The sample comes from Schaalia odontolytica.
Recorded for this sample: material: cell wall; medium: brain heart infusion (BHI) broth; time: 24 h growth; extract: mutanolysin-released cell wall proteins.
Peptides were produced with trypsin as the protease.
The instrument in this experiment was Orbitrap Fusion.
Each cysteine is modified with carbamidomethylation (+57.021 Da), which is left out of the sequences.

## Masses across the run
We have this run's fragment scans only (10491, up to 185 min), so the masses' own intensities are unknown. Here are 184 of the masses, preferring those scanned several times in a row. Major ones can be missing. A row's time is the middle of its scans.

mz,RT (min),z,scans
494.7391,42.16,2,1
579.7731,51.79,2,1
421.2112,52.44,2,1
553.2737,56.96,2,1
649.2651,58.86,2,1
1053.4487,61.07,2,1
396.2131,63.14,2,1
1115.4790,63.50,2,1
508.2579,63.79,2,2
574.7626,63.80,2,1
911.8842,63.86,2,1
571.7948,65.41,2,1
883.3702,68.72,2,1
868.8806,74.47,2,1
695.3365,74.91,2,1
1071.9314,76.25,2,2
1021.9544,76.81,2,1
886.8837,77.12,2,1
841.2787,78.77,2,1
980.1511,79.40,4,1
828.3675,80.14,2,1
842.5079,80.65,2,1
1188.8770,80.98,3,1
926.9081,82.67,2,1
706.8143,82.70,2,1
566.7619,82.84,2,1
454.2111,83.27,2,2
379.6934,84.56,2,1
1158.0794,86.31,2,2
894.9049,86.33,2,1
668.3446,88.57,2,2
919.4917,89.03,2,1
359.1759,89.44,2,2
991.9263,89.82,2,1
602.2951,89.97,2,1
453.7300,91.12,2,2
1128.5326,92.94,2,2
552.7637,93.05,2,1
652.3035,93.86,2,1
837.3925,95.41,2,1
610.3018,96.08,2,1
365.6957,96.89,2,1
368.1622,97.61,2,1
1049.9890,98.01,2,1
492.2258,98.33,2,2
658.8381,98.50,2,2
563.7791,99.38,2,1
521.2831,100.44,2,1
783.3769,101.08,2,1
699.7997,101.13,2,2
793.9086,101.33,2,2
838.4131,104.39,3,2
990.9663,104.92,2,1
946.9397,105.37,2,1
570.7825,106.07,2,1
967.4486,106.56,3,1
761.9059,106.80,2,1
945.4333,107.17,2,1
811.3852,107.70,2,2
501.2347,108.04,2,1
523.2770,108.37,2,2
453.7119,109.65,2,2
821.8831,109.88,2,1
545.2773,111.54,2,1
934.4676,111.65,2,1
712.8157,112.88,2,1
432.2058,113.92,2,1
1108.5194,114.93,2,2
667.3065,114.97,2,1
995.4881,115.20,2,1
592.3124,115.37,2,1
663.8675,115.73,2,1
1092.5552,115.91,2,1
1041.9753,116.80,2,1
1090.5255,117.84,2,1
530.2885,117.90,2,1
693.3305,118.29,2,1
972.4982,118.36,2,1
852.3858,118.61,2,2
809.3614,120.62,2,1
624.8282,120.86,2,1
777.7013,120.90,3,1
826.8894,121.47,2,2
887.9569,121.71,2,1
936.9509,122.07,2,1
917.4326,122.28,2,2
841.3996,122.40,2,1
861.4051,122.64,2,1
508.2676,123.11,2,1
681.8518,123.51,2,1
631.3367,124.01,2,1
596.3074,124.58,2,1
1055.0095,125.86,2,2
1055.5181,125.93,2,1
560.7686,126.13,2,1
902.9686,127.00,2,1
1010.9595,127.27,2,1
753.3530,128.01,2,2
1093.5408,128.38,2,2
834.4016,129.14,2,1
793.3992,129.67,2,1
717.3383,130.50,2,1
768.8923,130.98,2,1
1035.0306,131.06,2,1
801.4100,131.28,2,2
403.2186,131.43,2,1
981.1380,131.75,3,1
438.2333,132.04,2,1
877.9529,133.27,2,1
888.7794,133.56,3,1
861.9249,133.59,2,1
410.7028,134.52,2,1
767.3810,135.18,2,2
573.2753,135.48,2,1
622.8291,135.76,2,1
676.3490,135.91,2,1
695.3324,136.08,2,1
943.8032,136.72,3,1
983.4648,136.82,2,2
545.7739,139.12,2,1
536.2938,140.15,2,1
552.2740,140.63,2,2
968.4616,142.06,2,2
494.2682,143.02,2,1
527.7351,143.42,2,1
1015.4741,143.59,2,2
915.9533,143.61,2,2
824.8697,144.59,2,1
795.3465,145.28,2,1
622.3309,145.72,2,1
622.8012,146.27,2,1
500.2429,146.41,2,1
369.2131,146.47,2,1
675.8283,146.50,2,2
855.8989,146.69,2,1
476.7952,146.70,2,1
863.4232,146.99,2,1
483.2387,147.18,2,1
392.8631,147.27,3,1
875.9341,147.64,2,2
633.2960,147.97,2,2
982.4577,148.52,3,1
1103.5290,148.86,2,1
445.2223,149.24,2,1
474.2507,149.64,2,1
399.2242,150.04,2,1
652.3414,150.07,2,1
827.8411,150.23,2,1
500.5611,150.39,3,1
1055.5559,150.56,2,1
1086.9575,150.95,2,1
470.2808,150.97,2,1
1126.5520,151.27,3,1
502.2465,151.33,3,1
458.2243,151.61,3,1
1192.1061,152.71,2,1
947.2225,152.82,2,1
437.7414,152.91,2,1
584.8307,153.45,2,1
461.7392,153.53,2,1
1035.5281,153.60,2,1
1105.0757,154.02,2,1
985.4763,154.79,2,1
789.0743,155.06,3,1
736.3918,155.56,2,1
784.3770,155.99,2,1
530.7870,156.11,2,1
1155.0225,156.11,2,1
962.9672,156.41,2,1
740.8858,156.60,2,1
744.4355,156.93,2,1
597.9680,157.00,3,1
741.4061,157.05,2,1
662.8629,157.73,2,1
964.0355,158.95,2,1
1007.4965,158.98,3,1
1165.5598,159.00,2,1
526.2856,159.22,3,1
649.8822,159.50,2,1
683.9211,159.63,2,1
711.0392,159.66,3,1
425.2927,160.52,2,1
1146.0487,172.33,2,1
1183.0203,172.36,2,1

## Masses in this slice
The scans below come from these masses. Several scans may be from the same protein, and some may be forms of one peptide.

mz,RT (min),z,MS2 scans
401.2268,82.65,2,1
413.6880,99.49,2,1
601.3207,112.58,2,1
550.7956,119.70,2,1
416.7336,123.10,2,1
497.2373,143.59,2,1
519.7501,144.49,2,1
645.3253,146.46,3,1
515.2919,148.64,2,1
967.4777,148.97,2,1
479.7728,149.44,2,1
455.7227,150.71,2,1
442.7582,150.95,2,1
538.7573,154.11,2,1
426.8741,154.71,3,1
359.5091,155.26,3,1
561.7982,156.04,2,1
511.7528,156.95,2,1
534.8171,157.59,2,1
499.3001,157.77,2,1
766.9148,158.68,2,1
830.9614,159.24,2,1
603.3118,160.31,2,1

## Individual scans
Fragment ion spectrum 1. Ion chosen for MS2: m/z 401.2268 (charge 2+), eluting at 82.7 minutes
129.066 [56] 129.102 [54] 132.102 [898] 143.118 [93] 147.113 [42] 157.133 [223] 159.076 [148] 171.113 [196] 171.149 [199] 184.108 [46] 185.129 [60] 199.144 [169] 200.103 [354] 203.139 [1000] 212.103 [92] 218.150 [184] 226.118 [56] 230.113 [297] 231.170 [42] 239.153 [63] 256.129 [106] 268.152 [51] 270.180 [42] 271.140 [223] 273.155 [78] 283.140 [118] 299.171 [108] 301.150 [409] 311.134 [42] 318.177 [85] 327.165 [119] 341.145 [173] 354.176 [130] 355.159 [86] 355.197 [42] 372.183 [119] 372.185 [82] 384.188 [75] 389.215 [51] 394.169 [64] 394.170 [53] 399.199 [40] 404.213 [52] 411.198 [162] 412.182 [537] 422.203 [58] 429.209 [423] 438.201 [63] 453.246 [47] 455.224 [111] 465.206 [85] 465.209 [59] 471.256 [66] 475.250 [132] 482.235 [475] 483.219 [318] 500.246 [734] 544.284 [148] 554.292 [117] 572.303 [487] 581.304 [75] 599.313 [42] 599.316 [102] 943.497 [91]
Annotated peaks: 132.102 is y1 +L; 203.139 is y2 +A; 159.076 is b2 +TG; 230.113 is b3 +A; 301.150 is b4 +A; 429.209 is b5 +Q; 500.246 is b6 +A; 599.316 is b7 +V; 185.129 is y2-H2O; 212.103 is b3-H2O; 283.140 is b4-H2O; 411.198 is b5-H2O; 412.182 is b5-NH3; 482.235 is b6-H2O; 483.219 is b6-NH3; 581.304 is b7-H2O; 273.155 is a4; 129.066 is int. GA; 143.118 is int. AV-CO; 171.113 is int. AV; 200.103 is int. AQ; 271.140 is int. AAQ; 299.171 is int. QAV
Peptide call: TGAAQAVAL
ID confidence: very strong, 99%
Protein: Glyceraldehyde-3-phosphate dehydrogenase (APY09_07955, A0A0V8RR28)

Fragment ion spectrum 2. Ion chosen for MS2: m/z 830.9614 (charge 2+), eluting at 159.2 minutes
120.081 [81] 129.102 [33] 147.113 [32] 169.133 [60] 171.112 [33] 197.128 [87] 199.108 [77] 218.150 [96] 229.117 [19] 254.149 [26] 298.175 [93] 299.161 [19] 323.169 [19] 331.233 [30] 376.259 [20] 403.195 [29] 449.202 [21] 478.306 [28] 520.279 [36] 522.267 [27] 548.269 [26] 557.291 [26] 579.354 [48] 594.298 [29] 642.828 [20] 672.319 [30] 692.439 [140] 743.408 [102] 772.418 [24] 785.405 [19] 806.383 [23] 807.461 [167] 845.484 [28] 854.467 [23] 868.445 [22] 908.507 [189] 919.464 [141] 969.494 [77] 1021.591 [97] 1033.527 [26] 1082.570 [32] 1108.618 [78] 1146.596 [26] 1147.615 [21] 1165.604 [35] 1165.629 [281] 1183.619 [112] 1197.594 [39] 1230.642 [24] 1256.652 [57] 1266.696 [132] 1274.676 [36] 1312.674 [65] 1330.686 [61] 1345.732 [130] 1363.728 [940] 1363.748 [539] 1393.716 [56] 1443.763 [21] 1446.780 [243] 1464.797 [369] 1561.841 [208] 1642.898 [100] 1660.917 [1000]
Annotated peaks: 147.113 is y1 +K; 218.150 is y2 +A; 331.233 is y3 +I; 478.306 is y4 +F; 579.354 is y5 +T; 692.439 is y6 +L; 807.461 is y7 +D; 908.507 is y8 +T; 1021.591 is y9 +L; 1108.618 is y10 +S; 1165.629 is y11 +G; 1266.696 is y12 +T; 1363.748 is y13 +P; 1464.797 is y14 +T; 1561.841 is y15 +P; 197.128 is b2 +VP; 298.175 is b3 +T; 854.467 is b9; 969.494 is b10 +D; 1082.570 is b11 +L; 1183.619 is b12 +T; 1330.686 is b13 +F; 1443.763 is b14 +I; 129.102 is y1-H2O; 1345.732 is y13-H2O; 1446.780 is y14-H2O; 772.418 is y15-H2O^2+; 1165.604 is b12-H2O; 1312.674 is b13-H2O; 169.133 is a2; 1660.917 is parent; 171.112 is int. PT-CO; 199.108 is int. PT; 229.117 is int. DL; 557.291 is int. PTGSLT; 120.081 is immonium F
Peptide call: VPTPTGSLTDLTFIAK
ID confidence: very strong, 99%
Protein: Glyceraldehyde-3-phosphate dehydrogenase (APY09_07955, A0A0V8RR28)

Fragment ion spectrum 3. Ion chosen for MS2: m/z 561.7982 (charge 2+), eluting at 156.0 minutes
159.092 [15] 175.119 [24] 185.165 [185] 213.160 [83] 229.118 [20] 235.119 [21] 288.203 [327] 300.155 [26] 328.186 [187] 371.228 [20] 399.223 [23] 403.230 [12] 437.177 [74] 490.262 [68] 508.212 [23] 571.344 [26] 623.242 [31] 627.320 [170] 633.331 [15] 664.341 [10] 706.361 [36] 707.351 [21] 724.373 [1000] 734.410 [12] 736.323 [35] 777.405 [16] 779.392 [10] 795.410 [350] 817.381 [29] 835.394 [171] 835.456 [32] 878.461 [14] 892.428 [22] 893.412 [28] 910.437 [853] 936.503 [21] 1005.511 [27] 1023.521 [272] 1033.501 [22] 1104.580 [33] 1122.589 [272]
Annotated peaks: 175.119 is y1 +R; 288.203 is y2 +L; 403.230 is y3 +D; 490.262 is y4 +S; 627.320 is y5 +H; 724.373 is y6 +P; 795.410 is y7 +A; 910.437 is y8 +D; 1023.521 is y9 +L; 213.160 is b2 +VL; 328.186 is b3 +D; 399.223 is b4 +A; 633.331 is b6 +PH; 835.394 is b8 +SD; 706.361 is y6-H2O; 707.351 is y6-NH3; 777.405 is y7-H2O; 892.428 is y8-H2O; 893.412 is y8-NH3; 1005.511 is y9-H2O; 817.381 is b8-H2O; 185.165 is a2; 371.228 is a4; 1122.589 is parent; 229.118 is int. LD; 235.119 is int. PH; 300.155 is int. LDA; 437.177 is int. PHSD
Peptide call: VLDAPHSDLR
ID confidence: very strong, 99%
Protein: Glyceraldehyde-3-phosphate dehydrogenase (APY09_07955, A0A0V8RR28)

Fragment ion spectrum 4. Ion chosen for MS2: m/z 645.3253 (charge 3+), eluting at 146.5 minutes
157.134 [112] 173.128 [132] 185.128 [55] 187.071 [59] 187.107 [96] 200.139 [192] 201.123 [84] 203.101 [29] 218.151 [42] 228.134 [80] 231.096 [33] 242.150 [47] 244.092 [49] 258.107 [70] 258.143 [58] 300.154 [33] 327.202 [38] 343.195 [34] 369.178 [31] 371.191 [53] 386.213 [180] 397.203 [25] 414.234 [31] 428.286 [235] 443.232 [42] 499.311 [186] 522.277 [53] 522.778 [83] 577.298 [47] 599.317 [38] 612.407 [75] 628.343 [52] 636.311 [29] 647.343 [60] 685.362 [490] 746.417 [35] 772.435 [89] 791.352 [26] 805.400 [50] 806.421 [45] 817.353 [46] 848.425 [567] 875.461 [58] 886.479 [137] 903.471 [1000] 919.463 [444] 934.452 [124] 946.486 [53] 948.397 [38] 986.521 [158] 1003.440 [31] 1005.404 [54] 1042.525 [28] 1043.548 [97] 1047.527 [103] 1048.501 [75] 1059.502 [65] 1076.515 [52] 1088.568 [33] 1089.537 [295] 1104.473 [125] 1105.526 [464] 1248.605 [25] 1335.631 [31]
Annotated peaks: 218.151 is y2 +AK; 428.286 is y4 +PL; 612.407 is y6 +LA; 772.435 is y7 +C; 886.479 is y8 +N; 1088.568 is y10 +TT; 1248.605 is y11 +C; 1335.631 is y12 +S; 228.134 is b2 +NI; 327.202 is b3 +V; 414.234 is b4 +S; 599.317 is b6 +NA; 201.123 is y2-NH3; 397.203 is b4-NH3; 200.139 is a2
Peptide call: NIVSNASCTTNCLAPLAK
ID confidence: strong, 90%
Protein: Glyceraldehyde-3-phosphate dehydrogenase (APY09_07955, A0A0V8RR28)

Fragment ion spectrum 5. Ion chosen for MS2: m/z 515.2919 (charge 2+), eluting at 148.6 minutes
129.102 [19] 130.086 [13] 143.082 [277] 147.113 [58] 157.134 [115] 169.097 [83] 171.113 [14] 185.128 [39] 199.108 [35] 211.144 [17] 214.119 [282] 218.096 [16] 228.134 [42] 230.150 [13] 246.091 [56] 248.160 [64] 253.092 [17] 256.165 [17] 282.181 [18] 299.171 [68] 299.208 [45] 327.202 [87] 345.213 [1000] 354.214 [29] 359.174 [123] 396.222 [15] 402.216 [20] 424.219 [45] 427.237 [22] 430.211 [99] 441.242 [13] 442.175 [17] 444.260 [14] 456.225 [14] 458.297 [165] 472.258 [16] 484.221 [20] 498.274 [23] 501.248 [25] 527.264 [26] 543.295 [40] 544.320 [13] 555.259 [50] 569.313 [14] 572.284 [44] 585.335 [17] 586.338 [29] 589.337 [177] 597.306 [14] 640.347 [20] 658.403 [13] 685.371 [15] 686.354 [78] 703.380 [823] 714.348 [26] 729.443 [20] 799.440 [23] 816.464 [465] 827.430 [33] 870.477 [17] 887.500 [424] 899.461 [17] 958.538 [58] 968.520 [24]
Annotated peaks: 147.113 is y1 +K; 248.160 is y2 +T; 345.213 is y3 +P; 458.297 is y4 +I; 589.337 is y5 +M; 703.380 is y6 +N; 816.464 is y7 +L; 887.500 is y8 +A; 958.538 is y9 +A; 143.082 is b2 +AA; 214.119 is b3 +A; 327.202 is b4 +L; 441.242 is b5 +N; 572.284 is b6 +M; 685.371 is b7 +I; 129.102 is y1-H2O; 130.086 is y1-NH3; 230.150 is y2-H2O; 686.354 is y6-NH3; 799.440 is y7-NH3; 870.477 is y8-NH3; 424.219 is b5-NH3; 555.259 is b6-NH3; 299.208 is a4; 157.134 is int. AL-CO; 171.113 is int. PT-CO; 185.128 is int. AL; 199.108 is int. PT; 211.144 is int. IP; 218.096 is int. NM-CO; 228.134 is int. LN; 246.091 is int. NM; 256.165 is int. AAL; 299.171 is int. ALN; 359.174 is int. LNM; 430.211 is int. ALNM; 456.225 is int. NMIP; 472.258 is int. LNMI
Peptide call: AAALNMIPTK
ID confidence: very strong, 99%
Protein: Glyceraldehyde-3-phosphate dehydrogenase (APY09_07955, A0A0V8RR28)

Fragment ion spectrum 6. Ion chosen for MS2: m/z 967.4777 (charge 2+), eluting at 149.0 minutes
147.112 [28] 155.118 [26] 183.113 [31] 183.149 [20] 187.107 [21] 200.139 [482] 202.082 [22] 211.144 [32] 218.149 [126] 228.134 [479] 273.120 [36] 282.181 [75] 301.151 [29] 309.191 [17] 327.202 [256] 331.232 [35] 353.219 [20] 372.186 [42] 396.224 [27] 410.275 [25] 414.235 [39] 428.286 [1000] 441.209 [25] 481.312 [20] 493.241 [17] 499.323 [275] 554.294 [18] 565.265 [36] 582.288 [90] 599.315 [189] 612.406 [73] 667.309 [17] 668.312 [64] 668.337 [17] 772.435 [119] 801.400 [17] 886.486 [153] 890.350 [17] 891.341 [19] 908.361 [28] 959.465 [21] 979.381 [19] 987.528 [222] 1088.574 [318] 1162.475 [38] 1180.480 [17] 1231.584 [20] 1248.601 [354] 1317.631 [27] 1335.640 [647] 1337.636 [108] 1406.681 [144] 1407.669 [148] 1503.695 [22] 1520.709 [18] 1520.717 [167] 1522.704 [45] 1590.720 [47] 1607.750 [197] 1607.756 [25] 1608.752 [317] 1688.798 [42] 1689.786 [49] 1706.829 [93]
The same neutral mass as scan 4, at another charge, but 3 min later. Shared peaks include scan 4's y2, y4, y6, y7, y8, y10, y11 and y12.
Annotated peaks: 147.112 is y1 +K; 218.149 is y2 +A; 331.232 is y3 +L; 428.286 is y4 +P; 499.323 is y5 +A; 612.406 is y6 +L; 772.435 is y7 +C; 886.486 is y8 +N; 987.528 is y9 +T; 1088.574 is y10 +T; 1248.601 is y11 +C; 1335.640 is y12 +S; 1406.681 is y13 +A; 1520.717 is y14 +N; 1607.750 is y15 +S; 1706.829 is y16 +V; 228.134 is b2 +NI; 327.202 is b3 +V; 414.235 is b4 +S; 599.315 is b6 +NA; 410.275 is y4-H2O; 1231.584 is y11-NH3; 1317.631 is y12-H2O; 1503.695 is y14-NH3; 1590.720 is y15-NH3; 1688.798 is y16-H2O; 1689.786 is y16-NH3; 309.191 is b3-H2O; 396.224 is b4-H2O; 582.288 is b6-NH3; 668.337 is b7-H2O; 200.139 is a2; 183.149 is int. PL-CO; 187.107 is int. VS; 202.082 is int. SN; 211.144 is int. PL; 273.120 is int. SNA; 282.181 is int. LAP; 301.151 is int. VSN; 353.219 is int. APLA; 372.186 is int. VSNA; 1608.752 is y15 M+1
Peptide call: NIVSNASCTTNCLAPLAK
ID confidence: very strong, 99%
Protein: Glyceraldehyde-3-phosphate dehydrogenase (APY09_07955, A0A0V8RR28)

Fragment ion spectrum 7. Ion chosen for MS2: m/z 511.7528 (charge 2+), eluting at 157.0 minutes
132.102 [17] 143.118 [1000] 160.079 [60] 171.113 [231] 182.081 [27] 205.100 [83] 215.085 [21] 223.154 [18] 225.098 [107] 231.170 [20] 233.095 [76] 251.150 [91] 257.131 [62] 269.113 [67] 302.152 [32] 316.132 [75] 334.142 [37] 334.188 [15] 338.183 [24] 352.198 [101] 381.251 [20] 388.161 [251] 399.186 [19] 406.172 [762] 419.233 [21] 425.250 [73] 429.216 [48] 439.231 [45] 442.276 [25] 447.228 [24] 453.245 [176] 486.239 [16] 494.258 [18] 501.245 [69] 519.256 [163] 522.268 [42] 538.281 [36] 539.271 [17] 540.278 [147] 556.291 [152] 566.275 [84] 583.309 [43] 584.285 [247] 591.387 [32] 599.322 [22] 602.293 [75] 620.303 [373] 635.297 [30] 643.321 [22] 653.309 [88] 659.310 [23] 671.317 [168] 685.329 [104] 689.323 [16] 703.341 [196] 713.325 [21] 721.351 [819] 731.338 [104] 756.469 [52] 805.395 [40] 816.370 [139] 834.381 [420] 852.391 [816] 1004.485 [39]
Annotated peaks: 182.081 is y1 +Y; 269.113 is y2 +S; 406.172 is y3 +H; 519.256 is y4 +I; 620.303 is y5 +T; 721.351 is y6 +T; 852.391 is y7 +M; 171.113 is b2 +GI; 302.152 is b3 +M; 388.161 is y3-H2O; 501.245 is y4-H2O; 602.293 is y5-H2O; 703.341 is y6-H2O; 834.381 is y7-H2O; 486.239 is b5-H2O; 599.322 is b6-H2O; 143.118 is a2; 205.100 is int. MT-CO; 215.085 is int. MT-H2O; 223.154 is int. IH-CO; 225.098 is int. HS; 233.095 is int. MT; 251.150 is int. IH; 316.132 is int. MTT-H2O; 334.142 is int. MTT; 334.188 is int. TIH-H2O; 338.183 is int. IHS; 352.198 is int. TIH; 439.231 is int. TIHS; 447.228 is int. IMTT; 453.245 is int. TTIH
Peptide call: GIMTTIHSY
ID confidence: very strong, 99%
Protein: Glyceraldehyde-3-phosphate dehydrogenase (APY09_07955, A0A0V8RR28)

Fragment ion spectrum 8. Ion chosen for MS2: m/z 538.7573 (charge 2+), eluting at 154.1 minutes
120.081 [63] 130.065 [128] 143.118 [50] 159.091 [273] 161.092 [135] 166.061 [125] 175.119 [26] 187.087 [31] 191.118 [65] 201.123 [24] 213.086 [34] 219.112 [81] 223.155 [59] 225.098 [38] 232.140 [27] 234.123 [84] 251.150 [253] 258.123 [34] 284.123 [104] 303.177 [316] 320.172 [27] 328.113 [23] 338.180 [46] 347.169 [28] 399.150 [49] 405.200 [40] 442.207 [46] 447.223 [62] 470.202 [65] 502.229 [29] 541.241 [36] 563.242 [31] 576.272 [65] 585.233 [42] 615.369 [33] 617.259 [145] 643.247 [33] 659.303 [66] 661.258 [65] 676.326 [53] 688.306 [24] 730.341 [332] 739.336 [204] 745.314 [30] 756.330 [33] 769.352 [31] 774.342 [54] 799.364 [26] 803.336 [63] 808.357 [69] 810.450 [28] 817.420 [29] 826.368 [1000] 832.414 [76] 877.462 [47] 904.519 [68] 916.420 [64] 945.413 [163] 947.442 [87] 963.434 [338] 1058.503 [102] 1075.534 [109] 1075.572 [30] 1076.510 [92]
Annotated peaks: 175.119 is y1 +R; 303.177 is y2 +Q; 576.272 is y5 +TGD; 739.336 is y6 +Y; 826.368 is y7 +S; 963.434 is y8 +H; 251.150 is b2 +IH; 338.180 is b3 +S; 774.342 is b7; 808.357 is y7-H2O; 945.413 is y8-H2O; 320.172 is b3-H2O; 756.330 is b7-H2O; 223.155 is a2; 1076.510 is parent; 225.098 is int. HS
Peptide call: IHSYTGDQR
ID confidence: very strong, 99%
Protein: Glyceraldehyde-3-phosphate dehydrogenase (APY09_07955, A0A0V8RR28)

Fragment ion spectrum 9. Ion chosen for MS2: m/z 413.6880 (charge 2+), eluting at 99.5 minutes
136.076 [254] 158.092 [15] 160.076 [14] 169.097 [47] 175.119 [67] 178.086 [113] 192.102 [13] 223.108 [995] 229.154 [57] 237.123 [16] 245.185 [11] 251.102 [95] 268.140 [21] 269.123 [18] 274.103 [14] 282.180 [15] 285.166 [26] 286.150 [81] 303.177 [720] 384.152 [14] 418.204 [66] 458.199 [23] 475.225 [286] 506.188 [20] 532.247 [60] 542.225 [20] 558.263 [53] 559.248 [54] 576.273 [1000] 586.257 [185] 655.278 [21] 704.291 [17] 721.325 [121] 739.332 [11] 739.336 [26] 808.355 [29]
Compared with scan 8, the neutral mass is about 250.14 Da lighter. The peaks in common include scan 8's y1, y2, y5 and y6.
Annotated peaks: 175.119 is y1 +R; 303.177 is y2 +Q; 418.204 is y3 +D; 475.225 is y4 +G; 576.273 is y5 +T; 739.336 is y6 +Y; 251.102 is b2 +SY; 158.092 is y1-NH3; 285.166 is y2-H2O; 286.150 is y2-NH3; 458.199 is y4-NH3; 558.263 is y5-H2O; 559.248 is y5-NH3; 721.325 is y6-H2O; 506.188 is b5-H2O; 223.108 is a2; 274.103 is int. TGD; 136.076 is immonium Y
Peptide call: SYTGDQR
ID confidence: very strong, 99%
Protein: Glyceraldehyde-3-phosphate dehydrogenase (APY09_07955, A0A0V8RR28)

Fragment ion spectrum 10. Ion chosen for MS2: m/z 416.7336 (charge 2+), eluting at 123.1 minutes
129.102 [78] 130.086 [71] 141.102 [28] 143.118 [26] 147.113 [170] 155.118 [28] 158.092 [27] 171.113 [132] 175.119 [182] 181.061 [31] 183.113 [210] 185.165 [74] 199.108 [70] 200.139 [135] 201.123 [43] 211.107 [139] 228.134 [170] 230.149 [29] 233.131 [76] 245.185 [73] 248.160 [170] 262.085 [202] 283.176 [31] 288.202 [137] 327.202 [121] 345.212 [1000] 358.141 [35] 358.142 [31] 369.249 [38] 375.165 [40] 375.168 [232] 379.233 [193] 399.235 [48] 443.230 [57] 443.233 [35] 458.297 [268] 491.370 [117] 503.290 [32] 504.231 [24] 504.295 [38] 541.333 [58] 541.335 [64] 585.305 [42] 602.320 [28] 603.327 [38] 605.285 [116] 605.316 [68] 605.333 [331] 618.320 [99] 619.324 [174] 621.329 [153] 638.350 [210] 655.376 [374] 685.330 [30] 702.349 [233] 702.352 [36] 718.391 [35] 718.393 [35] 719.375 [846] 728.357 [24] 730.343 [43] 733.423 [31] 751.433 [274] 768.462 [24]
Relative to scan 5, this peptide measures about 197.12 Da lighter. Recurring here: scan 5's y1, y2, y3 and y4. Shifted by that mass: that scan's b6 to 375.168 (b3 here).
Annotated peaks: 147.113 is y1 +K; 248.160 is y2 +T; 345.212 is y3 +P; 458.297 is y4 +I; 605.333 is y5 +M[Oxidation]; 719.375 is y6 +N; 228.134 is b2 +LN; 375.168 is b3 +M[Oxidation]; 585.305 is b5 +IP; 129.102 is y1-H2O; 130.086 is y1-NH3; 230.149 is y2-H2O; 327.202 is y3-H2O; 541.333 is y5-CH4SO; 655.376 is y6-CH4SO; 702.349 is y6-NH3; 211.107 is b2-NH3; 358.142 is b3-NH3; 200.139 is a2; 171.113 is int. PT-CO; 199.108 is int. PT; 262.085 is int. NM[Oxidation]
Peptide call: LNM[Oxidation]IPTK
ID confidence: very strong, 99%
Protein: Glyceraldehyde-3-phosphate dehydrogenase (APY09_07955, A0A0V8RR28)

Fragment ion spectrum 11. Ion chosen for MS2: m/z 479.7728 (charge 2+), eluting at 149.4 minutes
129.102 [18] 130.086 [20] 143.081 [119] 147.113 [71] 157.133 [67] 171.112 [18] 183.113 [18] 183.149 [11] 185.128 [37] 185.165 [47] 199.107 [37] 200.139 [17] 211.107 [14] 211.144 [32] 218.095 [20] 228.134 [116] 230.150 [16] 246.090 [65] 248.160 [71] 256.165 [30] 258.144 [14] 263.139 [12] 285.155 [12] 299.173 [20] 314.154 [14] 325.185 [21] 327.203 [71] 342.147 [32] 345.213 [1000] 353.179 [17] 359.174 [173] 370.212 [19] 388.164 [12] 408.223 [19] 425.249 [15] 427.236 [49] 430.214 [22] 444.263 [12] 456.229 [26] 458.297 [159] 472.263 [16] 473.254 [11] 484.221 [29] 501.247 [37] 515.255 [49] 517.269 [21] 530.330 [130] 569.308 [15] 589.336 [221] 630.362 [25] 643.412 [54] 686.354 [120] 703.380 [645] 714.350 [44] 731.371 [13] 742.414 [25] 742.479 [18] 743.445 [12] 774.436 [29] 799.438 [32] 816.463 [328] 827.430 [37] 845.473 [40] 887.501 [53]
Compared with scan 5, this peptide measures about 71.04 Da lighter. Recurring here: scan 5's y1, y2, y3, y4, y5, y6, y7 and y8. Moved by the same mass: that scan's b4 to 256.165 (b3 here), b5 to 370.212 (b4 here), b6 to 501.247 (b5 here).
Annotated peaks: 147.113 is y1 +K; 248.160 is y2 +T; 345.213 is y3 +P; 458.297 is y4 +I; 589.336 is y5 +M; 703.380 is y6 +N; 816.463 is y7 +L; 887.501 is y8 +A; 143.081 is b2 +AA; 256.165 is b3 +L; 370.212 is b4 +N; 501.247 is b5 +M; 129.102 is y1-H2O; 130.086 is y1-NH3; 230.150 is y2-H2O; 327.203 is y3-H2O; 686.354 is y6-NH3; 799.438 is y7-NH3; 353.179 is b4-NH3; 484.221 is b5-NH3; 473.254 is a5; 157.133 is int. AL-CO; 171.112 is int. PT-CO; 183.149 is int. IP-CO; 185.128 is int. AL; 199.107 is int. PT; 200.139 is int. LN-CO; 211.144 is int. IP; 218.095 is int. NM-CO; 228.134 is int. LN; 246.090 is int. NM; 299.173 is int. ALN; 359.174 is int. LNM; 430.214 is int. ALNM; 456.229 is int. NMIP
Peptide call: AALNMIPTK
ID confidence: very strong, 99%
Protein: Glyceraldehyde-3-phosphate dehydrogenase (APY09_07955, A0A0V8RR28)

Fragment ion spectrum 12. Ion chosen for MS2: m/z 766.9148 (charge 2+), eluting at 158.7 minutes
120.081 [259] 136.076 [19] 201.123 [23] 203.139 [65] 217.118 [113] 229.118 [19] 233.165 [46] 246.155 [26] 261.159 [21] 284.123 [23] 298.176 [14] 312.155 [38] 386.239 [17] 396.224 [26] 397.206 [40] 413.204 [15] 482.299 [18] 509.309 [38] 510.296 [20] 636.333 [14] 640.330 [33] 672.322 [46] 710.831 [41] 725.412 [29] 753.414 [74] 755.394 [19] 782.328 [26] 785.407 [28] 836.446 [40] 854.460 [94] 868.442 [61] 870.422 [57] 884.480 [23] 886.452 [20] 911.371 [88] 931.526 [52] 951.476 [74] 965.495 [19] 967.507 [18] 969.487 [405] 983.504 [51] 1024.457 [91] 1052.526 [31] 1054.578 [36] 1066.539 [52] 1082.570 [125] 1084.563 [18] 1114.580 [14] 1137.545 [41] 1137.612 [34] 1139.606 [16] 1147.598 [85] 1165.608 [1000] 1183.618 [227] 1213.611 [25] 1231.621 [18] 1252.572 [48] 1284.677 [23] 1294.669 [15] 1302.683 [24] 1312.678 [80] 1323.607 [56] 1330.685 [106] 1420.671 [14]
Against scan 2, this peptide measures about 128.09 Da lighter. The peaks in common include that scan's b3, b9, b10, b11, b12 and b13. Shifted by that mass: scan 2's y3 to 203.139 (y2 here).
Annotated peaks: 203.139 is y2 +IA; 298.176 is b3 +VPT; 640.330 is b7; 753.414 is b8 +L; 854.460 is b9 +T; 969.487 is b10 +D; 1082.570 is b11 +L; 1183.618 is b12 +T; 1330.685 is b13 +F; 836.446 is b9-H2O; 951.476 is b10-H2O; 1165.608 is b12-H2O; 1312.678 is b13-H2O; 1054.578 is a11; 1302.683 is a13; 201.123 is int. SL; 229.118 is int. DL; 233.165 is int. FI-CO; 261.159 is int. FI; 397.206 is int. PTPT; 120.081 is immonium F
Peptide call: VPTPTGSLTDLTFIA
ID confidence: very strong, 98%
Protein: Glyceraldehyde-3-phosphate dehydrogenase (APY09_07955, A0A0V8RR28)

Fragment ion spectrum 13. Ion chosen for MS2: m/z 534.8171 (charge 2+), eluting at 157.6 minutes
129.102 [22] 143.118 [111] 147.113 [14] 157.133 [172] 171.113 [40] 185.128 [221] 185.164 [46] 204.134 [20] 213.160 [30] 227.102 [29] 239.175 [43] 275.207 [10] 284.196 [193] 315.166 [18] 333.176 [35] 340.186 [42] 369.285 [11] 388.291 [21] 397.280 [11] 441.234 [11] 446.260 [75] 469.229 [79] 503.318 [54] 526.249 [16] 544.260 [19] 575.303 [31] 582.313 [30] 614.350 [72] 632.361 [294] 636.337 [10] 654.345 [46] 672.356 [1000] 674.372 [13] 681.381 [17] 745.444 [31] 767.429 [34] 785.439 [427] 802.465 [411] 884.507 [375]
Annotated peaks: 147.113 is y1 +K; 204.134 is y2 +G; 333.176 is y3 +E; 446.260 is y4 +L; 575.303 is y5 +E; 672.356 is y6 +P; 785.439 is y7 +L; 884.507 is y8 +V; 185.128 is b2 +AL; 284.196 is b3 +V; 397.280 is b4 +L; 129.102 is y1-H2O; 315.166 is y3-H2O; 654.345 is y6-H2O; 767.429 is y7-H2O; 157.133 is a2; 369.285 is a4; 185.164 is int. LV-CO; 213.160 is int. LV; 227.102 is int. PE; 340.186 is int. LPE; 469.229 is int. PELE; 526.249 is int. PELEG
Peptide call: ALVLPELEGK
ID confidence: very strong, 99%
Protein: Glyceraldehyde-3-phosphate dehydrogenase (APY09_07955, A0A0V8RR28)

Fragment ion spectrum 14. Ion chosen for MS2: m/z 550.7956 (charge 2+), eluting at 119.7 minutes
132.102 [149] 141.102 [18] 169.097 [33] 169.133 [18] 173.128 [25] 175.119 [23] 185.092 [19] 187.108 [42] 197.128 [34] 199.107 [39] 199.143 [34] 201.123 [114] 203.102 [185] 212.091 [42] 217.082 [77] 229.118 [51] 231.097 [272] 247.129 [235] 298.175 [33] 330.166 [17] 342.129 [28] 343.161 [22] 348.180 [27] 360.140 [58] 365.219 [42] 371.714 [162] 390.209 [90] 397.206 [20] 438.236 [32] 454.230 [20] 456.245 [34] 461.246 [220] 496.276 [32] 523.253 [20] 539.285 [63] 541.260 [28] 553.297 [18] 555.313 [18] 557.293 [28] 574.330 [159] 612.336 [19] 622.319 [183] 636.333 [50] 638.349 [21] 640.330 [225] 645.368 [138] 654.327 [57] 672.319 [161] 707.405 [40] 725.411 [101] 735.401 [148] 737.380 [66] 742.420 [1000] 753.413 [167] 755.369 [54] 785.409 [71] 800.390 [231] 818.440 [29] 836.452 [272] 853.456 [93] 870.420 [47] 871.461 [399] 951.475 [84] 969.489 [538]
Compared with scan 12, this peptide measures about 432.24 Da lighter. The peaks in common include scan 12's b3, b7, b8 and b10.
Annotated peaks: 132.102 is y1 +L; 247.129 is y2 +D; 348.180 is y3 +T; 197.128 is b2 +VP; 298.175 is b3 +T; 496.276 is b5 +PT; 553.297 is b6 +G; 640.330 is b7 +S; 753.413 is b8 +L; 969.489 is b10 +TD; 229.118 is y2-H2O; 330.166 is y3-H2O; 785.409 is y8-H2O; 622.319 is b7-H2O; 735.401 is b8-H2O; 836.452 is b9-H2O; 951.475 is b10-H2O; 169.133 is a2; 612.336 is a7; 343.161 is int. PTGS; 397.206 is int. PTPT; 454.230 is int. PTPTG; 456.245 is int. PTGSL; 541.260 is int. PTPTGS; 557.293 is int. PTGSLT
Peptide call: VPTPTGSLTDL
ID confidence: very strong, 98%
Protein: Glyceraldehyde-3-phosphate dehydrogenase (APY09_07955, A0A0V8RR28)

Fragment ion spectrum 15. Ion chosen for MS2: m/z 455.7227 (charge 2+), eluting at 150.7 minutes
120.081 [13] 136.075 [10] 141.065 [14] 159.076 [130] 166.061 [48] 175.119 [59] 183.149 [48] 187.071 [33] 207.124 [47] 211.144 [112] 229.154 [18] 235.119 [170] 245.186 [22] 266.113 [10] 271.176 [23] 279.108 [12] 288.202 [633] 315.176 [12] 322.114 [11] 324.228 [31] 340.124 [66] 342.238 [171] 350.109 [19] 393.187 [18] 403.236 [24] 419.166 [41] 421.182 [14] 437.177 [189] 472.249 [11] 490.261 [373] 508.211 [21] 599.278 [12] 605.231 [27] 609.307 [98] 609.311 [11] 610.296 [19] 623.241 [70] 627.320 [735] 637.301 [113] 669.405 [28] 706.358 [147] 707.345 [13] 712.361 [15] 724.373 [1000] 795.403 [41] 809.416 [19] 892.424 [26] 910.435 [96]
Compared with scan 3, this peptide measures about 212.15 Da lighter. The peaks in common include that scan's y1, y2, y4, y5, y6 and y7. Moved by the same mass: scan 3's b4 to 187.071 (b2 here), b6 to 421.182 (b4 here), b8 to 623.241 (b6 here).
Annotated peaks: 175.119 is y1 +R; 288.202 is y2 +L; 490.261 is y4 +SD; 627.320 is y5 +H; 724.373 is y6 +P; 795.403 is y7 +A; 187.071 is b2 +DA; 421.182 is b4 +PH; 508.211 is b5 +S; 623.241 is b6 +D; 271.176 is y2-NH3; 472.249 is y4-H2O; 609.311 is y5-H2O; 610.296 is y5-NH3; 706.358 is y6-H2O; 707.345 is y6-NH3; 266.113 is b3-H2O; 605.231 is b6-H2O; 159.076 is a2; 393.187 is a4; 910.435 is parent; 207.124 is int. PH-CO; 235.119 is int. PH; 322.114 is int. HSD-H2O; 340.124 is int. HSD; 437.177 is int. PHSD
Peptide call: DAPHSDLR
ID confidence: very strong, 99%
Protein: Glyceraldehyde-3-phosphate dehydrogenase (APY09_07955, A0A0V8RR28)

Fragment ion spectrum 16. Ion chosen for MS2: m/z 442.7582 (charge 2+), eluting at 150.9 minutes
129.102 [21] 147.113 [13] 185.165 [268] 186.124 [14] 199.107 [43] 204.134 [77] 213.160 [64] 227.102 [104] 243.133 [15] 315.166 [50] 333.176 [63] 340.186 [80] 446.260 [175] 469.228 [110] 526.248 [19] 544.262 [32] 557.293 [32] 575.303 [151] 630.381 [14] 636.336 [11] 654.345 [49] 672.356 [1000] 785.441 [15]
Relative to scan 13, this peptide measures about 184.12 Da lighter. The peaks in common include scan 13's y1, y2, y3, y4, y5, y6 and y7. Moved by the same mass: scan 13's b4 to 213.160 (b2 here).
Annotated peaks: 147.113 is y1 +K; 204.134 is y2 +G; 333.176 is y3 +E; 446.260 is y4 +L; 575.303 is y5 +E; 672.356 is y6 +P; 785.441 is y7 +L; 213.160 is b2 +VL; 129.102 is y1-H2O; 186.124 is y2-H2O; 315.166 is y3-H2O; 557.293 is y5-H2O; 654.345 is y6-H2O; 185.165 is a2; 199.107 is int. PE-CO; 227.102 is int. PE; 243.133 is int. EL; 340.186 is int. LPE; 469.228 is int. PELE; 526.248 is int. PELEG
Peptide call: VLPELEGK
ID confidence: very strong, 99%
Protein: Glyceraldehyde-3-phosphate dehydrogenase (APY09_07955, A0A0V8RR28)

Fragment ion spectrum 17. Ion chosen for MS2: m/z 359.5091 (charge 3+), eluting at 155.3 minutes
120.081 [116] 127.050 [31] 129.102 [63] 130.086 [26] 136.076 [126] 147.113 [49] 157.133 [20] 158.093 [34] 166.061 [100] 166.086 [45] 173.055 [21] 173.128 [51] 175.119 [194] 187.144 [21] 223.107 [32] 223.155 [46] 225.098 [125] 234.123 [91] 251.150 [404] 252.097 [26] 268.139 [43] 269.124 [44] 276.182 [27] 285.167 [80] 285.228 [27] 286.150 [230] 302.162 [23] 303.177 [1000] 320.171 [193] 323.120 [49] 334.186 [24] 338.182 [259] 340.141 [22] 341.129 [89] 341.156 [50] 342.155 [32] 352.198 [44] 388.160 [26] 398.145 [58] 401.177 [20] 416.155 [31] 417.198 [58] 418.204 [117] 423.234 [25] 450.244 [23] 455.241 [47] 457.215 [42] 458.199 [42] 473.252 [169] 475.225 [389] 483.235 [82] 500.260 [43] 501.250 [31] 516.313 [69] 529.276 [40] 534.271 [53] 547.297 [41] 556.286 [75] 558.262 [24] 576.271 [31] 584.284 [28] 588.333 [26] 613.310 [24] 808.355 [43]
The same neutral mass as scan 8, at another charge. Recurring here: that scan's b2, b3, y1, y2 and y5.
Annotated peaks: 175.119 is y1 +R; 303.177 is y2 +Q; 418.204 is y3 +D; 475.225 is y4 +G; 576.271 is y5 +T; 251.150 is b2 +IH; 338.182 is b3 +S; 501.250 is b4 +Y; 158.093 is y1-NH3; 285.167 is y2-H2O; 286.150 is y2-NH3; 401.177 is y3-NH3; 457.215 is y4-H2O; 458.199 is y4-NH3; 558.262 is y5-H2O; 808.355 is y7-H2O; 320.171 is b3-H2O; 483.235 is b4-H2O; 584.284 is b5-H2O; 223.155 is a2; 473.252 is a4; 173.055 is int. GD; 225.098 is int. HS; 388.160 is int. HSY; 136.076 is immonium Y
Peptide call: IHSYTGDQR
ID confidence: very strong, 99%
Protein: Glyceraldehyde-3-phosphate dehydrogenase (APY09_07955, A0A0V8RR28)

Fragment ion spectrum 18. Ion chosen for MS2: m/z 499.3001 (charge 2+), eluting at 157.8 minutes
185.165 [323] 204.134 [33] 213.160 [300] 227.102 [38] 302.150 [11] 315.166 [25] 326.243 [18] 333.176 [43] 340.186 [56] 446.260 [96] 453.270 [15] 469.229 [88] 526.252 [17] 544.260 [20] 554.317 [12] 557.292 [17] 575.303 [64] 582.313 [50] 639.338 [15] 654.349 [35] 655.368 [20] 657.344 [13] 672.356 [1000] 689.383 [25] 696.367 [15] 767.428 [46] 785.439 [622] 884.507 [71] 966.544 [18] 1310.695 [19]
Relative to scan 13, the neutral mass is about 71.03 Da lighter. Shared peaks include scan 13's y2, y3, y4, y5, y6, y7 and y8. Moved by the same mass: that scan's b3 to 213.160 (b2 here), b4 to 326.243 (b3 here).
Annotated peaks: 204.134 is y2 +GK; 333.176 is y3 +E; 446.260 is y4 +L; 575.303 is y5 +E; 672.356 is y6 +P; 785.439 is y7 +L; 884.507 is y8 +V; 213.160 is b2 +LV; 326.243 is b3 +L; 315.166 is y3-H2O; 557.292 is y5-H2O; 654.349 is y6-H2O; 767.428 is y7-H2O; 185.165 is a2; 227.102 is int. PE; 340.186 is int. LPE; 453.270 is int. LPEL; 469.229 is int. PELE; 526.252 is int. PELEG
Peptide call: LVLPELEGK
ID confidence: very strong, 99%
Protein: Glyceraldehyde-3-phosphate dehydrogenase (APY09_07955, A0A0V8RR28)

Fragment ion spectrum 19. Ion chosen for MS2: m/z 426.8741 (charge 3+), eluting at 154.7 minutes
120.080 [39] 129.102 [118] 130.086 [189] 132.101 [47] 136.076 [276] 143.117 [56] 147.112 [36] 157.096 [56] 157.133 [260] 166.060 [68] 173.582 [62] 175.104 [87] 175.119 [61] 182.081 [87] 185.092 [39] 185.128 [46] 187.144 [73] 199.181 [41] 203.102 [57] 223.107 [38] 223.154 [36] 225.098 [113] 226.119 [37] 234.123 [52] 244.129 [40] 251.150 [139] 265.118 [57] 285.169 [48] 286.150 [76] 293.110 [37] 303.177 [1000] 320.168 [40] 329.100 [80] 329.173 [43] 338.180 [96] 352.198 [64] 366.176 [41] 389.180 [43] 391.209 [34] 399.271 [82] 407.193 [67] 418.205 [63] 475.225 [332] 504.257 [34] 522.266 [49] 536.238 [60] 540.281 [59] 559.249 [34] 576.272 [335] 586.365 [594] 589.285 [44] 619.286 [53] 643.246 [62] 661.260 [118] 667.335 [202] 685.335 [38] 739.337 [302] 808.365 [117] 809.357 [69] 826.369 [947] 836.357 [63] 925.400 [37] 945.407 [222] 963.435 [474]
Against scan 17, this peptide measures about 202.09 Da heavier. Shared peaks include scan 17's y1, y2, y3, y4 and y5. Moved by the same mass: that scan's b3 to 540.281 (b5 here).
Annotated peaks: 175.119 is y1 +R; 303.177 is y2 +Q; 418.205 is y3 +D; 475.225 is y4 +G; 576.272 is y5 +T; 739.337 is y6 +Y; 826.369 is y7 +S; 963.435 is y8 +H; 589.285 is y10^2+ +TI; 203.102 is b2 +TT; 540.281 is b5 +IHS; 285.169 is y2-H2O; 286.150 is y2-NH3; 559.249 is y5-NH3; 808.365 is y7-H2O; 945.407 is y8-H2O; 185.092 is b2-H2O; 522.266 is b5-H2O; 685.335 is b6-H2O; 223.154 is int. IH-CO; 225.098 is int. HS; 251.150 is int. IH; 265.118 is int. YT; 338.180 is int. IHS; 352.198 is int. TIH; 136.076 is immonium Y
Peptide call: TTIHSYTGDQR
ID confidence: very strong, 99%
Protein: Glyceraldehyde-3-phosphate dehydrogenase (APY09_07955, A0A0V8RR28)

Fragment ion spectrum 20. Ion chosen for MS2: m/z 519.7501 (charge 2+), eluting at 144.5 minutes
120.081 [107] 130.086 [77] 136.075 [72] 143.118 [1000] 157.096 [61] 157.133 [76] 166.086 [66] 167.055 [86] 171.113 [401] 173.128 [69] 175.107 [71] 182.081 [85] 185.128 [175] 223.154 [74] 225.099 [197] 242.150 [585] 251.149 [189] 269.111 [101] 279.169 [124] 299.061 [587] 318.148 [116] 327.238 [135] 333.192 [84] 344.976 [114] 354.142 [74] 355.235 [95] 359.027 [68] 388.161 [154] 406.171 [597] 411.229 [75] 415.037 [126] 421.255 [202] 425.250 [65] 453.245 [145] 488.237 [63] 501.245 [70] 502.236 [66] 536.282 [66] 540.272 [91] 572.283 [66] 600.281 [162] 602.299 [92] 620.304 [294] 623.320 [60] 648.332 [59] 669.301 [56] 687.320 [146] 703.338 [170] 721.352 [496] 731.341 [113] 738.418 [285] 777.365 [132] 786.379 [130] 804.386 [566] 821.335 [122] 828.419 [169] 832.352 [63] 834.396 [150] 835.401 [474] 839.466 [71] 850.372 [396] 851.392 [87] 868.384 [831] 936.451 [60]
Against scan 7, this peptide measures about 15.99 Da heavier. Shared peaks include that scan's b2, y1, y2, y3, y5 and y6. Moved by the same mass: that scan's b3 to 318.148, y7 to 868.384.
Annotated peaks: 182.081 is y1 +Y; 269.111 is y2 +S; 406.171 is y3 +H; 620.304 is y5 +TI; 721.352 is y6 +T; 868.384 is y7 +M[Oxidation]; 171.113 is b2 +GI; 318.148 is b3 +M[Oxidation]; 388.161 is y3-H2O; 501.245 is y4-H2O; 602.299 is y5-H2O; 703.338 is y6-H2O; 804.386 is y7-CH4SO; 850.372 is y7-H2O; 502.236 is b5-H2O; 143.118 is a2; 223.154 is int. IH-CO; 225.099 is int. HS; 251.149 is int. IH; 453.245 is int. TTIH; 136.075 is immonium Y
Peptide call: GIM[Oxidation]TTIHSY
ID confidence: very strong, 99%
Protein: Glyceraldehyde-3-phosphate dehydrogenase (APY09_07955, A0A0V8RR28)

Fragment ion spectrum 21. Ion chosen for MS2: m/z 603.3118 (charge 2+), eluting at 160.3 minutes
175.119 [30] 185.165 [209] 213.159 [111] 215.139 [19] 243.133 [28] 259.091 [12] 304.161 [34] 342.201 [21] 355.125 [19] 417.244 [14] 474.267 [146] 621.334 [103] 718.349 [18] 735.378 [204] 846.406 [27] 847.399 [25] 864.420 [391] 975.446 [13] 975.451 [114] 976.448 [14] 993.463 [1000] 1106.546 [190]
Annotated peaks: 175.119 is y1 +R; 304.161 is y2 +E; 417.244 is y3 +I; 474.267 is y4 +G; 621.334 is y5 +F; 735.378 is y6 +N; 864.420 is y7 +E; 993.463 is y8 +E; 1106.546 is y9 +L; 213.159 is b2 +VL; 342.201 is b3 +E; 718.349 is y6-NH3; 846.406 is y7-H2O; 847.399 is y7-NH3; 975.451 is y8-H2O; 185.165 is a2; 215.139 is int. LE-CO; 243.133 is int. LE; 259.091 is int. EE; 976.448 is y8-H2O M+1
Peptide call: VLEENFGIER
ID confidence: very strong, 99%
Protein: Glyceraldehyde-3-phosphate dehydrogenase (APY09_07955, A0A0V8RR28)

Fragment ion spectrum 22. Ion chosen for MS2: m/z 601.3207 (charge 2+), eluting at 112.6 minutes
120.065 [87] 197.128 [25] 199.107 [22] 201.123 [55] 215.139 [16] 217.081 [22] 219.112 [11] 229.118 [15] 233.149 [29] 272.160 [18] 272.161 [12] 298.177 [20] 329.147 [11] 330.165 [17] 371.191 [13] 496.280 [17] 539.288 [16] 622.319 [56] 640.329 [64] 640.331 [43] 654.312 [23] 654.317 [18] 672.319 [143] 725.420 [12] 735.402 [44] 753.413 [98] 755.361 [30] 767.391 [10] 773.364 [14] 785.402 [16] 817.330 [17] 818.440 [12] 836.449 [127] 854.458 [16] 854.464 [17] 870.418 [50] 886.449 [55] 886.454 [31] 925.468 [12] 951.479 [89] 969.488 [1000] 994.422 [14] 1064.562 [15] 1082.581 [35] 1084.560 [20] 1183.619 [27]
Compared with scan 14, the neutral mass is about 101.05 Da heavier. The peaks in common include scan 14's b2, b3, b5, b7, b8 and b10. Shifted by that mass: that scan's y1 to 233.149 (y2 here).
Annotated peaks: 120.065 is y1 +T; 233.149 is y2 +L; 197.128 is b2 +VP; 298.177 is b3 +T; 496.280 is b5 +PT; 640.329 is b7 +GS; 753.413 is b8 +L; 854.464 is b9 +T; 969.488 is b10 +D; 1082.581 is b11 +L; 215.139 is y2-H2O; 330.165 is y3-H2O; 886.454 is y9-H2O; 1084.560 is y11-H2O; 622.319 is b7-H2O; 735.402 is b8-H2O; 836.449 is b9-H2O; 951.479 is b10-H2O; 1064.562 is b11-H2O; 725.420 is a8; 199.107 is int. PT; 201.123 is int. SL; 217.081 is int. TD; 229.118 is int. DL
Peptide call: VPTPTGSLTDLT
ID confidence: very strong, 99%
Protein: Glyceraldehyde-3-phosphate dehydrogenase (APY09_07955, A0A0V8RR28)

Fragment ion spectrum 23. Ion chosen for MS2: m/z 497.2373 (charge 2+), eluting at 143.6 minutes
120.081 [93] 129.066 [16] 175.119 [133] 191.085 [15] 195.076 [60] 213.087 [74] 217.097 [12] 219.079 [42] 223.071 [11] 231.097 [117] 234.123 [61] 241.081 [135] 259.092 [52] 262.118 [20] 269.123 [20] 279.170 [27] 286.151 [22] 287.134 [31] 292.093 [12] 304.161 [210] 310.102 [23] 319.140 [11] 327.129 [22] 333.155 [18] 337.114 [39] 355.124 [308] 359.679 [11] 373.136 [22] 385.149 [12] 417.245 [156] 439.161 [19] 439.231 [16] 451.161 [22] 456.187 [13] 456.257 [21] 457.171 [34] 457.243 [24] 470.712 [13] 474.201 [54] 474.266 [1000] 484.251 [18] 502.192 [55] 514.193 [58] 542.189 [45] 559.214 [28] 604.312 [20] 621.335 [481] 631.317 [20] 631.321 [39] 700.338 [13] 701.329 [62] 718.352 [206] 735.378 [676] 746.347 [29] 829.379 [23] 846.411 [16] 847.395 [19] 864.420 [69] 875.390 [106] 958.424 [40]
Compared with scan 21, this peptide measures about 212.15 Da lighter. Shared peaks include scan 21's y1, y2, y3, y4, y5, y6 and y7.
Annotated peaks: 175.119 is y1 +R; 304.161 is y2 +E; 417.245 is y3 +I; 474.266 is y4 +G; 621.335 is y5 +F; 735.378 is y6 +N; 864.420 is y7 +E; 259.092 is b2 +EE; 373.136 is b3 +N; 286.151 is y2-H2O; 287.134 is y2-NH3; 456.257 is y4-H2O; 457.243 is y4-NH3; 604.312 is y5-NH3; 718.352 is y6-NH3; 359.679 is y6-NH3^2+; 846.411 is y7-H2O; 847.395 is y7-NH3; 241.081 is b2-H2O; 355.124 is b3-H2O; 502.192 is b4-H2O; 559.214 is b5-H2O; 231.097 is a2; 234.123 is int. NF-CO; 262.118 is int. NF; 319.140 is int. NFG; 120.081 is immonium F
Peptide call: EENFGIER
ID confidence: very strong, 99%
Protein: Glyceraldehyde-3-phosphate dehydrogenase (APY09_07955, A0A0V8RR28)

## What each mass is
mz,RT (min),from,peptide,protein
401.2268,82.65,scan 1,TGAAQAVAL,Glyceraldehyde-3-phosphate dehydrogenase (A0A0V8RR28)
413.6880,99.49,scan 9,SYTGDQR,Glyceraldehyde-3-phosphate dehydrogenase (A0A0V8RR28)
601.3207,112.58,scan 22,VPTPTGSLTDLT,Glyceraldehyde-3-phosphate dehydrogenase (A0A0V8RR28)
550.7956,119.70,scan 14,VPTPTGSLTDL,Glyceraldehyde-3-phosphate dehydrogenase (A0A0V8RR28)
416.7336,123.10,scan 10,LNM[Oxidation]IPTK,Glyceraldehyde-3-phosphate dehydrogenase (A0A0V8RR28)
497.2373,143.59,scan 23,EENFGIER,Glyceraldehyde-3-phosphate dehydrogenase (A0A0V8RR28)
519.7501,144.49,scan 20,GIM[Oxidation]TTIHSY,Glyceraldehyde-3-phosphate dehydrogenase (A0A0V8RR28)
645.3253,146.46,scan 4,NIVSNASCTTNCLAPLAK,Glyceraldehyde-3-phosphate dehydrogenase (A0A0V8RR28)
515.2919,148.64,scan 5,AAALNMIPTK,Glyceraldehyde-3-phosphate dehydrogenase (A0A0V8RR28)
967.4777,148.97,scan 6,NIVSNASCTTNCLAPLAK,Glyceraldehyde-3-phosphate dehydrogenase (A0A0V8RR28)
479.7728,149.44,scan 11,AALNMIPTK,Glyceraldehyde-3-phosphate dehydrogenase (A0A0V8RR28)
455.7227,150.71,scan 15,DAPHSDLR,Glyceraldehyde-3-phosphate dehydrogenase (A0A0V8RR28)
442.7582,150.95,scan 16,VLPELEGK,Glyceraldehyde-3-phosphate dehydrogenase (A0A0V8RR28)
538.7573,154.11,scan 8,IHSYTGDQR,Glyceraldehyde-3-phosphate dehydrogenase (A0A0V8RR28)
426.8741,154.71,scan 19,TTIHSYTGDQR,Glyceraldehyde-3-phosphate dehydrogenase (A0A0V8RR28)
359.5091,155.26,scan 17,IHSYTGDQR,Glyceraldehyde-3-phosphate dehydrogenase (A0A0V8RR28)
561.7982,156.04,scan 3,VLDAPHSDLR,Glyceraldehyde-3-phosphate dehydrogenase (A0A0V8RR28)
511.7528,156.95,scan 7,GIMTTIHSY,Glyceraldehyde-3-phosphate dehydrogenase (A0A0V8RR28)
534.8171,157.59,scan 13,ALVLPELEGK,Glyceraldehyde-3-phosphate dehydrogenase (A0A0V8RR28)
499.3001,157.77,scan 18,LVLPELEGK,Glyceraldehyde-3-phosphate dehydrogenase (A0A0V8RR28)
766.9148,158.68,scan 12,VPTPTGSLTDLTFIA,Glyceraldehyde-3-phosphate dehydrogenase (A0A0V8RR28)
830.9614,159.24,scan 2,VPTPTGSLTDLTFIAK,Glyceraldehyde-3-phosphate dehydrogenase (A0A0V8RR28)
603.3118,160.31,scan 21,VLEENFGIER,Glyceraldehyde-3-phosphate dehydrogenase (A0A0V8RR28)

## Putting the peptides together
- Scans 1, 2, 3, 4, 5, 6, 7, 8, 9, 10, 11, 12, 13, 14, 15, 16, 17, 18, 19, 20, 21, 22 and 23: 20 peptides of Glyceraldehyde-3-phosphate dehydrogenase (APY09_07955, A0A0V8RR28). These scans cover residues 146-197, 201-227 and 235-250 of its 335 residues.